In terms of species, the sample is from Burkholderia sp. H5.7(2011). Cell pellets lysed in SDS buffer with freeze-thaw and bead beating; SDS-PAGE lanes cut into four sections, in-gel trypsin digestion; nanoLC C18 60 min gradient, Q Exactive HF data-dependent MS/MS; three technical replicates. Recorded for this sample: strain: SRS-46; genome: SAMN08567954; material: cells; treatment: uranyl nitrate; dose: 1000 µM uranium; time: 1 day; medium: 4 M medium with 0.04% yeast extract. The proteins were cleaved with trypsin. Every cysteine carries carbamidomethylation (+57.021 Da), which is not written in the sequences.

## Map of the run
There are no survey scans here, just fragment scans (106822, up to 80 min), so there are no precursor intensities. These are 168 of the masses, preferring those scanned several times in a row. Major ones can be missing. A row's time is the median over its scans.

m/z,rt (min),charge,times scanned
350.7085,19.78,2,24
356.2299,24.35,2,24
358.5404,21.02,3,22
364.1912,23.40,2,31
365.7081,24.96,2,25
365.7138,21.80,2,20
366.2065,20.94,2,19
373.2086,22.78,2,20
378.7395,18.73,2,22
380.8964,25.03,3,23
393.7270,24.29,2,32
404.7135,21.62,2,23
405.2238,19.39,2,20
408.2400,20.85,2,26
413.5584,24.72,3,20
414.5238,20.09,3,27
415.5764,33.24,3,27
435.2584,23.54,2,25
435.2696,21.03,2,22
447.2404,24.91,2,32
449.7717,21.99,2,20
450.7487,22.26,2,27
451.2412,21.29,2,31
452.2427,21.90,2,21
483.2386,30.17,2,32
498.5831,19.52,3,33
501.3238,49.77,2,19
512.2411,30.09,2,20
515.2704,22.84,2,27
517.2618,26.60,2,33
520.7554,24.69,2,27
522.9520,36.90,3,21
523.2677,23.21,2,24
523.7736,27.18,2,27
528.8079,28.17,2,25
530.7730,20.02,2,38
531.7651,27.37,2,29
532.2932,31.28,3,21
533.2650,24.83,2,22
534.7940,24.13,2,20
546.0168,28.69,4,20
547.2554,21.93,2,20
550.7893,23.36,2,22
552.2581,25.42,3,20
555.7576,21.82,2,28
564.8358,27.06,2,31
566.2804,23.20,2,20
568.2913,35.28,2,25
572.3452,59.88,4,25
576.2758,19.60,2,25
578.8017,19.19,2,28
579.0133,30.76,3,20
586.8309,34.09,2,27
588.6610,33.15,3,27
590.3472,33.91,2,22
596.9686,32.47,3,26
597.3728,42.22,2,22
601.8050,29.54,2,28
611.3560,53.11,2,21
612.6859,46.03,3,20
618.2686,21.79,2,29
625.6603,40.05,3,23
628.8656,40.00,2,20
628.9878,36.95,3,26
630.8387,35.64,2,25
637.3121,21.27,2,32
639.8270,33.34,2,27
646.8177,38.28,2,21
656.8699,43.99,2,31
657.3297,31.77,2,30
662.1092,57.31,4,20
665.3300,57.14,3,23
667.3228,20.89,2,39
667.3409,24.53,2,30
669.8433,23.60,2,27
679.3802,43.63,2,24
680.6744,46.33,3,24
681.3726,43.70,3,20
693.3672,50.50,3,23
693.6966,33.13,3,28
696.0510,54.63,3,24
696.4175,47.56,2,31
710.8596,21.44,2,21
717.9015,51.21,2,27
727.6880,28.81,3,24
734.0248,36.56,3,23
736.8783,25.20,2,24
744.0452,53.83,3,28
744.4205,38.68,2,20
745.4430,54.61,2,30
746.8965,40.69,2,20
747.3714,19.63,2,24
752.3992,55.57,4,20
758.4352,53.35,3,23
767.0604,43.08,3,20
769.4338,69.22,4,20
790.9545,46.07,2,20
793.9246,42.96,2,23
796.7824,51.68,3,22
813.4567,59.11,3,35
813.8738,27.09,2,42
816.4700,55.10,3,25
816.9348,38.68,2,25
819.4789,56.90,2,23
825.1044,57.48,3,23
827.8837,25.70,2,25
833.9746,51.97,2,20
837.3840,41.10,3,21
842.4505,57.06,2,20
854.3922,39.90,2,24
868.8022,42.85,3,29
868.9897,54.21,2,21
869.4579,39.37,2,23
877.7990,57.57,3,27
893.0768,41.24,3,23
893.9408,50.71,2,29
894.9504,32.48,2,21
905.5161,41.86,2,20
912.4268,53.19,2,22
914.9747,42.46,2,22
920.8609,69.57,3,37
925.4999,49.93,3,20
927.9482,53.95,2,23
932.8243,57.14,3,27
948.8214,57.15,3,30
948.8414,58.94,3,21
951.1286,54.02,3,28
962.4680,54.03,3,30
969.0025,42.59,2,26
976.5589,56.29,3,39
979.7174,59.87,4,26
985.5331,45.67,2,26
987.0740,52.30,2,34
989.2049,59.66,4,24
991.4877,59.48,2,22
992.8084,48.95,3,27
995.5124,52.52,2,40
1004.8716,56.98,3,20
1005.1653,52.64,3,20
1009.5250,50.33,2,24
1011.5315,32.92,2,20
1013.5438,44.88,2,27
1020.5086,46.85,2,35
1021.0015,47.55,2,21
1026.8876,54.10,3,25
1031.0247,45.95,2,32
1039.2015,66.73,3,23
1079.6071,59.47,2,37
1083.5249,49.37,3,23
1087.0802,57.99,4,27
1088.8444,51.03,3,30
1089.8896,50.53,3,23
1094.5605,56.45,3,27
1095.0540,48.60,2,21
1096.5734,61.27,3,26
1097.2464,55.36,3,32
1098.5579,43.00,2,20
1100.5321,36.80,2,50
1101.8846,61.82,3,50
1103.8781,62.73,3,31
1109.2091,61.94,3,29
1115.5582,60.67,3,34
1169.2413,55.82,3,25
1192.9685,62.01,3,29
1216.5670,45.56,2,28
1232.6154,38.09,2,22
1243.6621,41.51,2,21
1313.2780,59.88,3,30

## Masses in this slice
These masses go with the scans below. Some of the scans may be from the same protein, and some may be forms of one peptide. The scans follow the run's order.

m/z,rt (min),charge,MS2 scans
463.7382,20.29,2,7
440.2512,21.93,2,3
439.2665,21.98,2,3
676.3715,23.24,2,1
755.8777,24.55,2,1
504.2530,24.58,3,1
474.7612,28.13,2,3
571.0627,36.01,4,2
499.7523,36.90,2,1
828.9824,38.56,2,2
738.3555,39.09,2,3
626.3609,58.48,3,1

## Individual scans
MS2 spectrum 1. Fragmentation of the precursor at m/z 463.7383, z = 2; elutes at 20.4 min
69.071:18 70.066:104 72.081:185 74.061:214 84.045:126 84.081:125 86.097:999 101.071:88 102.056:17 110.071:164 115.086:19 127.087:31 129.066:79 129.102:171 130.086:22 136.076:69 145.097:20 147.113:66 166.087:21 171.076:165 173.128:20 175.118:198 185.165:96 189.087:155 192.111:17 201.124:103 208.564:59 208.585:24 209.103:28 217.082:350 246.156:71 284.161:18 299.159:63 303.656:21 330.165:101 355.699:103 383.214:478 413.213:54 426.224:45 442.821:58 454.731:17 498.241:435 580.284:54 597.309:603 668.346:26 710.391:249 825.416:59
What each peak is:
175.118,y1
246.156,y2
383.214,y3
498.241,y4
597.309,y5
299.159,y5(2+)
710.391,y6
355.699,y6(2+)
825.416,y7
413.213,y7(2+)
217.082,b2
330.165,b3
580.284,y5-NH3
74.061,a1
189.087,a2
454.731,precursor-H2O(2+)
209.103,internal-HA
72.081,imm(V)
86.097,imm(L/I)
110.071,imm(H)
Candidate: TDIVDHAR
Posterior probability: 99%
Source protein: Medium/long-chain acyl-CoA thioesterase YigI (BW685_06155, A0A1R1JHA3, Burkholderia ubonensis)

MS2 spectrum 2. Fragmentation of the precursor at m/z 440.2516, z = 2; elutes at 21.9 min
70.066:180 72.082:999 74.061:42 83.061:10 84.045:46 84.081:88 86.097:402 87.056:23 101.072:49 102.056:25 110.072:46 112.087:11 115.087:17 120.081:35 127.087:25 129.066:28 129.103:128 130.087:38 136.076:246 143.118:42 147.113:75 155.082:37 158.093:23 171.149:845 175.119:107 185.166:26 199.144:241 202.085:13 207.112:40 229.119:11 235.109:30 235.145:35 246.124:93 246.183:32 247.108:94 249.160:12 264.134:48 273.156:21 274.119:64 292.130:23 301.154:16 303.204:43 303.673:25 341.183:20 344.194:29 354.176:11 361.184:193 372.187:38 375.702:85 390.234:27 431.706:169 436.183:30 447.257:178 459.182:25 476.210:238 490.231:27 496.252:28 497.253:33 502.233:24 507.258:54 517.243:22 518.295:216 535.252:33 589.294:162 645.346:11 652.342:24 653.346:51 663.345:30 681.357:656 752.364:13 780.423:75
What each peak is:
147.113,y1
246.183,y2
303.204,y3
390.234,y4
447.257,y5
518.295,y6
681.357,y7
341.183,y7(2+)
780.423,y8
199.144,b2
129.103,y1-H2O
130.087,y1-NH3
663.345,y7-H2O
344.194,b3-H2O
171.149,a2
101.072,internal-AG-CO
129.066,internal-AG
207.112,internal-YA-CO
235.109,internal-YA
292.130,internal-YAG
72.082,imm(V)
84.081,imm(K-NH3)
136.076,imm(Y)
Candidate: VVYAGSGVK
Posterior probability: 99%
Source protein: LysM domain protein (WT26_24470, A0A1B4PYU1, Burkholderia cepacia)

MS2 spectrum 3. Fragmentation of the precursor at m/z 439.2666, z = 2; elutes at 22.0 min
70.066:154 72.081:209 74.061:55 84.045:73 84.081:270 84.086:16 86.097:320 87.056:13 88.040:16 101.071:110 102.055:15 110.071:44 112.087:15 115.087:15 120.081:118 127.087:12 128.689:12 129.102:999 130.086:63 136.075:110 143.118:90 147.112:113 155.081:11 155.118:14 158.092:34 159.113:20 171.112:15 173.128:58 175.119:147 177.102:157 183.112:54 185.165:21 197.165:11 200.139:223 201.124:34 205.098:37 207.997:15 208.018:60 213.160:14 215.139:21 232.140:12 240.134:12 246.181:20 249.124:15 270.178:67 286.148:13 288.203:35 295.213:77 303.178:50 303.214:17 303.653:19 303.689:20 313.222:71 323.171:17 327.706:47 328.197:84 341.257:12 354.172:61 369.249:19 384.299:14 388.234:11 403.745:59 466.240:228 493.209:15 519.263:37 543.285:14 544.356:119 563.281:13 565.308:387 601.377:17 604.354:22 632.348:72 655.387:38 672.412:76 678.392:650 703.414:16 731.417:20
What each peak is:
175.119,y1
232.140,y2
303.178,y3
466.240,y4
565.308,y5
678.392,y6
403.745,y7(2+)
200.139,b2
313.222,b3
703.414,b7
158.092,y1-NH3
286.148,y3-NH3
183.112,b2-NH3
295.213,b3-H2O
185.165,internal-LV-CO
213.160,internal-LV
341.257,internal-KLV
72.081,imm(V)
84.081,imm(K-NH3)
86.097,imm(L/I)
112.087,imm(R-NH3)
136.075,imm(Y)
Candidate: AKLVYAGR
Posterior probability: 99%
Source protein: Medium/long-chain acyl-CoA thioesterase YigI (BW685_06155, A0A1R1JHA3, Burkholderia ubonensis)

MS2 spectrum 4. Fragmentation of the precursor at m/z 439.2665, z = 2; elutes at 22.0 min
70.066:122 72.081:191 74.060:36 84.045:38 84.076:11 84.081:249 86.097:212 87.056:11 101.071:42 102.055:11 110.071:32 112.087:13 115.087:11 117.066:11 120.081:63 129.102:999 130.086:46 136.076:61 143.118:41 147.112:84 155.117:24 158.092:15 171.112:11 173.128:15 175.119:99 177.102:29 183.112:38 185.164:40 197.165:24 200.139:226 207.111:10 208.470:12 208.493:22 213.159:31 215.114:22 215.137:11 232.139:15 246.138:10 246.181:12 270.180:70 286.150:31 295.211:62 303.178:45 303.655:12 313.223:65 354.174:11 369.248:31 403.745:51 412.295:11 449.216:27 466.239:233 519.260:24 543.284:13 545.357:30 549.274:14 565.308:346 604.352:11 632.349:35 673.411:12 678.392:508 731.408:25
Same precursor as scan 3 and at about the same time. Recurring here: that scan's b3, y1, y2, y3, y4, y5, y6 and y7(2+).
What each peak is:
175.119,y1
232.139,y2
303.178,y3
466.239,y4
565.308,y5
678.392,y6
403.745,y7(2+)
200.139,b2
313.223,b3
412.295,b4
158.092,y1-NH3
215.114,y2-NH3
286.150,y3-NH3
449.216,y4-NH3
183.112,b2-NH3
295.211,b3-H2O
185.164,internal-LV-CO
213.159,internal-LV
72.081,imm(V)
84.081,imm(K-NH3)
86.097,imm(L/I)
112.087,imm(R-NH3)
136.076,imm(Y)
Candidate: AKLVYAGR
Posterior probability: 99%
Source protein: Medium/long-chain acyl-CoA thioesterase YigI (BW685_06155, A0A1R1JHA3, Burkholderia ubonensis)

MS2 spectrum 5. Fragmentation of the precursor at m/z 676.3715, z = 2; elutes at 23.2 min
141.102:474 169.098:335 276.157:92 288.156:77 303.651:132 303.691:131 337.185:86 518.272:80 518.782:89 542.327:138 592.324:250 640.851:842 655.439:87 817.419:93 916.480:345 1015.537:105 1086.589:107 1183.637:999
What each peak is:
817.419,y6
916.480,y7
1015.537,y8
1086.589,y9
1183.637,y10
592.324,y10(2+)
640.851,y11(2+)
169.098,b2
337.185,b4
141.102,a2
Candidate: APPAVVEQEQKR
Posterior probability: 99%
Source protein: Valine--tRNA ligase (valS, A0A103UAN1, Burkholderia cepacia)

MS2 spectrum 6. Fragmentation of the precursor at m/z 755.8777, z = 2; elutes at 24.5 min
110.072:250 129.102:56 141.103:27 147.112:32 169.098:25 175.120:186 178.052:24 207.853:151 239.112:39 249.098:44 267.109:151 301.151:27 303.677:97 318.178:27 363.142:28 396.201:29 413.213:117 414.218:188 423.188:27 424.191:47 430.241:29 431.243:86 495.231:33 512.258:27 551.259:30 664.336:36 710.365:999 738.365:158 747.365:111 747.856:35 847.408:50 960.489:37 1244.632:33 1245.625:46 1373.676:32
What each peak is:
147.112,y1
318.178,y3
512.258,y5
847.408,y8
960.489,y9
1244.632,y12
1373.676,y13
267.109,b2
551.259,b5
664.336,b6
129.102,y1-H2O
301.151,y3-NH3
495.231,y5-NH3
249.098,b2-H2O
363.142,b3-H2O
239.112,a2
747.365,precursor-NH3(2+)
110.072,imm(H)
1245.625,y12+i
Candidate: HENGLITAYGHNGK
Posterior probability: 99%
Source protein: LysM domain protein (WT26_24470, A0A1B4PYU1, Burkholderia cepacia)

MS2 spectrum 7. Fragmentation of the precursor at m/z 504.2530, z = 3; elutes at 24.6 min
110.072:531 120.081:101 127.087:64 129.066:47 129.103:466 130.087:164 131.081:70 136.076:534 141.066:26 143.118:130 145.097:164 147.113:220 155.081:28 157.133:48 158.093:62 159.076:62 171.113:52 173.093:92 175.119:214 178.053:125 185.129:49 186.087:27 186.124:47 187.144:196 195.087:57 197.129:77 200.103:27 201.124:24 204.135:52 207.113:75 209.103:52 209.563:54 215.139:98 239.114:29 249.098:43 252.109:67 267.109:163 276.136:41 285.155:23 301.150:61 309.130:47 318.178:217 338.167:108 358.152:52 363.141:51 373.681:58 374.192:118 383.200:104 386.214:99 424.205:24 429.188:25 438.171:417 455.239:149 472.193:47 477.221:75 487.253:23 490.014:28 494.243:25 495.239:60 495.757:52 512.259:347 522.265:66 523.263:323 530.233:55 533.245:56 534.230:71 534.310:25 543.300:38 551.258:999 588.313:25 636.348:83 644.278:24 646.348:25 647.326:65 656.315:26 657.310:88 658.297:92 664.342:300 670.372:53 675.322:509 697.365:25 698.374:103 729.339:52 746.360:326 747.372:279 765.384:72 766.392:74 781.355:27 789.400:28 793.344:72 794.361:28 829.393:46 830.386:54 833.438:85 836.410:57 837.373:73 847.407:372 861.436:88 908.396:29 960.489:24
Same neutral mass as scan 6, at another charge and at about the same time. Shared peaks include that scan's b2, b5, b6, y1, y3, y5, y8 and y9.
What each peak is:
147.113,y1
204.135,y2
318.178,y3
455.239,y4
512.259,y5
675.322,y6
338.167,y6(2+)
746.360,y7
373.681,y7(2+)
847.407,y8
424.205,y8(2+)
960.489,y9
267.109,b2
438.171,b4
551.258,b5
276.136,b5(2+)
664.342,b6
765.384,b7
383.200,b7(2+)
129.103,y1-H2O
130.087,y1-NH3
186.124,y2-H2O
301.150,y3-NH3
658.297,y6-NH3
729.339,y7-NH3
829.393,y8-H2O
830.386,y8-NH3
249.098,b2-H2O
363.141,b3-H2O
533.245,b5-H2O
534.230,b5-NH3
747.372,b7-H2O
374.192,b7-H2O(2+)
239.114,a2
523.263,a5
636.348,a6
143.118,internal-GL-CO
145.097,internal-TA-CO
155.081,internal-TA-H2O
171.113,internal-GL
173.093,internal-TA
187.144,internal-IT-CO
195.087,internal-GH
197.129,internal-IT-H2O
215.139,internal-IT
252.109,internal-HN
285.155,internal-NGL
309.130,internal-GHN
358.152,internal-YGH
429.188,internal-AYGH
472.193,internal-YGHN
110.072,imm(H)
136.076,imm(Y)
Candidate: HENGLITAYGHNGK
Posterior probability: 99%
Source protein: LysM domain protein (WT26_24470, A0A1B4PYU1, Burkholderia cepacia)

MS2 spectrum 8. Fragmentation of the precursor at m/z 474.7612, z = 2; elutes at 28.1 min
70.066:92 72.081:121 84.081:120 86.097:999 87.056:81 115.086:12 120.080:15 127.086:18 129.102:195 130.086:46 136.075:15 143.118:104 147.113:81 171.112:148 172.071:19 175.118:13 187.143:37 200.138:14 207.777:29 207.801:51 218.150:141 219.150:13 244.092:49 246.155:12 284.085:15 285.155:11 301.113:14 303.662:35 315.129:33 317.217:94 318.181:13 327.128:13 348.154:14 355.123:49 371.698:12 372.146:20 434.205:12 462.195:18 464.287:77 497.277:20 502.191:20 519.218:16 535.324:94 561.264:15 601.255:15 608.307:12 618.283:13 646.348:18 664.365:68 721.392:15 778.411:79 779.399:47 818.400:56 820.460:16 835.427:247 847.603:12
What each peak is:
147.113,y1
218.150,y2
317.217,y3
464.287,y4
535.324,y5
664.365,y6
778.411,y7
835.427,y8
171.112,b2
285.155,b3
129.102,y1-H2O
130.086,y1-NH3
200.138,y2-H2O
646.348,y6-H2O
818.400,y8-NH3
143.118,a2
172.071,internal-GN
244.092,internal-NE
301.113,internal-GNE
315.129,internal-NEA
318.181,internal-AFV
348.154,internal-EAF
462.195,internal-NEAF
72.081,imm(V)
84.081,imm(K-NH3)
86.097,imm(L/I)
87.056,imm(N)
120.080,imm(F)
Candidate: LGNEAFVAK
Posterior probability: 99%
Source protein: Valine--tRNA ligase (valS, A0A103UAN1, Burkholderia cepacia)

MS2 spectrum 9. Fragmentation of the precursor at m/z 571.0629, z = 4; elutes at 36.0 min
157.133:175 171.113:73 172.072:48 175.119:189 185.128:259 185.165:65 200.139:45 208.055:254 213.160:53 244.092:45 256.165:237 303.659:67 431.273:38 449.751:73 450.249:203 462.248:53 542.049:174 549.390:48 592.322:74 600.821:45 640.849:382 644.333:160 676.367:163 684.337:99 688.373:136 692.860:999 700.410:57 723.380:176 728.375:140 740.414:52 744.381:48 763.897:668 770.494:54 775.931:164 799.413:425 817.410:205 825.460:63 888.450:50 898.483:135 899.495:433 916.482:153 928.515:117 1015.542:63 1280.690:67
Against scan 5, this peptide measures about 929.49 Da heavier. Recurring here: that scan's y6, y7, y8, y10(2+) and y11(2+).
What each peak is:
175.119,y1
431.273,y3
688.373,y5
817.410,y6
916.482,y7
1015.542,y8
592.322,y10(2+)
1280.690,y11
640.849,y11(2+)
676.367,y12(2+)
740.414,y13(2+)
775.931,y14(2+)
825.460,y15(2+)
723.380,y20(3+)
171.113,b2
799.413,y6-H2O
898.483,y7-H2O
Candidate: LGNEAFVAKAPPAVVEQEQKR
Posterior probability: 99%
Source protein: Valine--tRNA ligase (valS, A0A103UAN1, Burkholderia cepacia)

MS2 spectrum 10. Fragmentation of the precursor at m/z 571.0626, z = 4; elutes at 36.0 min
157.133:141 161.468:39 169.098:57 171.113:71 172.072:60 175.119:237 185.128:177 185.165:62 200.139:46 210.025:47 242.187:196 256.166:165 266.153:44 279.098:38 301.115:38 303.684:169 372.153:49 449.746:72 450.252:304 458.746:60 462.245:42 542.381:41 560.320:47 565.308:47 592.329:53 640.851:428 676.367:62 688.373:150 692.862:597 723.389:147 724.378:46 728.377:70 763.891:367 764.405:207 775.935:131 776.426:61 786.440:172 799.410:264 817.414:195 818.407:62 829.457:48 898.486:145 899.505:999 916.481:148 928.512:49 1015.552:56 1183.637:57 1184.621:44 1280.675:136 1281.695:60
Same precursor as scan 9 and at about the same time. Recurring here: scan 9's y6, y7, y8, y10(2+), y11(2+), y12(2+), y14(2+) and y20(3+).
What each peak is:
175.119,y1
560.320,y4
688.373,y5
817.414,y6
916.481,y7
458.746,y7(2+)
1015.552,y8
1183.637,y10
592.329,y10(2+)
640.851,y11(2+)
676.367,y12(2+)
775.935,y14(2+)
723.389,y20(3+)
171.113,b2
799.410,y6-H2O
898.486,y7-H2O
449.746,y7-H2O(2+)
301.115,internal-GNE
372.153,internal-GNEA
Candidate: LGNEAFVAKAPPAVVEQEQKR
Posterior probability: 99%
Source protein: Valine--tRNA ligase (valS, A0A103UAN1, Burkholderia cepacia)

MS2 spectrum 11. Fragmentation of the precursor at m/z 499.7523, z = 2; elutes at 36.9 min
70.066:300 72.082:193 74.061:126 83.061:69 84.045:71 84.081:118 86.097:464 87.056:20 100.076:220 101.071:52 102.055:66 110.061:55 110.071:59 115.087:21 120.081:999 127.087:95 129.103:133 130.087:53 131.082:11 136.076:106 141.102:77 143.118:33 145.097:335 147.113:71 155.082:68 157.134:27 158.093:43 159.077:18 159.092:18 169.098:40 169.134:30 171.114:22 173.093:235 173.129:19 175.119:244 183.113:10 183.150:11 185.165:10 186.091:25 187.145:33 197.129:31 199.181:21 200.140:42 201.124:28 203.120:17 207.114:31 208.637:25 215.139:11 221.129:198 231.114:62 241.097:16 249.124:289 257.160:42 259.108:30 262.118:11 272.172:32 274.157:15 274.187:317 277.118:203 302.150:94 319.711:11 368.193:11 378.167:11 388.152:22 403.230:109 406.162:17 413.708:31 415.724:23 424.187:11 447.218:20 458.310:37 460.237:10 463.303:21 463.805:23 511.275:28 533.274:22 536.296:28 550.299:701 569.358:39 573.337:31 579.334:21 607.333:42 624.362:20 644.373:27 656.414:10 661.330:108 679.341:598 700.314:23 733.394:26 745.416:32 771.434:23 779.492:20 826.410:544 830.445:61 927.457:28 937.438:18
What each peak is:
175.119,y1
274.187,y2
403.230,y3
550.299,y4
679.341,y5
826.410,y6
413.708,y6(2+)
927.457,y7
173.093,b2
158.093,y1-NH3
257.160,y2-NH3
533.274,y4-NH3
661.330,y5-H2O
155.082,b2-H2O
302.150,b3-H2O
145.097,a2
221.129,internal-TF-CO
231.114,internal-TF-H2O
249.124,internal-TF
259.108,internal-FE-H2O
277.118,internal-FE
378.167,internal-TFE
388.152,internal-EFE-H2O
406.162,internal-EFE
424.187,internal-FEF
72.082,imm(V)
74.061,imm(T)
84.045,imm(E-H2O)
102.055,imm(E)
120.081,imm(F)
Candidate: ATFEFEVR
Posterior probability: 99%
Source protein: LysM domain protein (WT26_24470, A0A1B4PYU1, Burkholderia cepacia)

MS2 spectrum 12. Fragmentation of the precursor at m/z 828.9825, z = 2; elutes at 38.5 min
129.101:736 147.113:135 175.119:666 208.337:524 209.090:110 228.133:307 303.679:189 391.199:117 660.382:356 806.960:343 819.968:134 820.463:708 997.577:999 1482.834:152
What each peak is:
175.119,y1
997.577,y10
228.133,b2
391.199,b3
660.382,b5
1482.834,b14
819.968,precursor-H2O(2+)
820.463,precursor-NH3(2+)
Candidate: INYLRPAVNGTLVAR
Posterior probability: 90%
Source protein: Medium/long-chain acyl-CoA thioesterase YigI (BW685_06155, A0A1R1JHA3, Burkholderia ubonensis)

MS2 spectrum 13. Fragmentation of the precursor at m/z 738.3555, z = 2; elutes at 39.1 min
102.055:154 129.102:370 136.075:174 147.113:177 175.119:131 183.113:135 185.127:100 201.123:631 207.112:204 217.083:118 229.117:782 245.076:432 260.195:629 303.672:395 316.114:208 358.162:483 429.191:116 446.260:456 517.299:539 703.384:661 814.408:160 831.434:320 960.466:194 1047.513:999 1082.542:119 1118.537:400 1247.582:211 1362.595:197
What each peak is:
147.113,y1
260.195,y2
446.260,y4
517.299,y5
703.384,y6
831.434,y7
960.466,y8
1047.513,y9
1118.537,y10
1247.582,y11
1362.595,y12
229.117,b2
358.162,b3
429.191,b4
129.102,y1-H2O
814.408,y7-NH3
201.123,a2
217.083,internal-SE
245.076,internal-DE
316.114,internal-DEA
102.055,imm(E)
Candidate: IDEASEQWAADLK
Posterior probability: 99%
Source protein: Valine--tRNA ligase (valS, A0A103UAN1, Burkholderia cepacia)

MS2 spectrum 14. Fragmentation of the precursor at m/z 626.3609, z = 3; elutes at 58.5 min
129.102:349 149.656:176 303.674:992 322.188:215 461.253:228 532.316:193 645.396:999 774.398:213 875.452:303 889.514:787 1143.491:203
What each peak is:
461.253,y3
774.398,y6
875.452,y7
322.188,b3
532.316,b5
645.396,b6
889.514,b8
129.102,y1-H2O
Candidate: LAHPIIPFITEALWQK
Posterior probability: 90%
Source protein: Valine--tRNA ligase (valS, A0A103UAN1, Burkholderia cepacia)

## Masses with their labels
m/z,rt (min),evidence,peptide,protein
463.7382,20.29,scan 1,TDIVDHAR,Medium/long-chain acyl-CoA thioesterase YigI (A0A1R1JHA3)
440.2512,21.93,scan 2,VVYAGSGVK,LysM domain protein (A0A1B4PYU1)
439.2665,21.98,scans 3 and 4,AKLVYAGR,Medium/long-chain acyl-CoA thioesterase YigI (A0A1R1JHA3)
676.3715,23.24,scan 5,APPAVVEQEQKR,valS
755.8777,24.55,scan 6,HENGLITAYGHNGK,LysM domain protein (A0A1B4PYU1)
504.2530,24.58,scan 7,HENGLITAYGHNGK,LysM domain protein (A0A1B4PYU1)
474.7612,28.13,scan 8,LGNEAFVAK,valS
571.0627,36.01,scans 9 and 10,LGNEAFVAKAPPAVVEQEQKR,valS
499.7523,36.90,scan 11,ATFEFEVR,LysM domain protein (A0A1B4PYU1)
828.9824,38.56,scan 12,INYLRPAVNGTLVAR,Medium/long-chain acyl-CoA thioesterase YigI (A0A1R1JHA3)
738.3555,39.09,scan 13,IDEASEQWAADLK,valS
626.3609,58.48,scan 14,LAHPIIPFITEALWQK,valS

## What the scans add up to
- Scans 1, 3, 4 and 12: 3 peptides of Medium/long-chain acyl-CoA thioesterase YigI (BW685_06155, A0A1R1JHA3, Burkholderia ubonensis). These scans cover residues 2-9 and 82-104 of its 147 residues.
- Scans 2, 6, 7 and 11: 3 peptides of LysM domain protein (WT26_24470, A0A1B4PYU1, Burkholderia cepacia). These scans cover residues 163-171, 181-194 and 220-227 of its 244 residues.
- Scans 5, 8, 9, 10, 13 and 14: 5 peptides of Valine--tRNA ligase (valS, A0A103UAN1, Burkholderia cepacia). These scans cover residues 749-764, 796-808 and 915-935 of its 955 residues.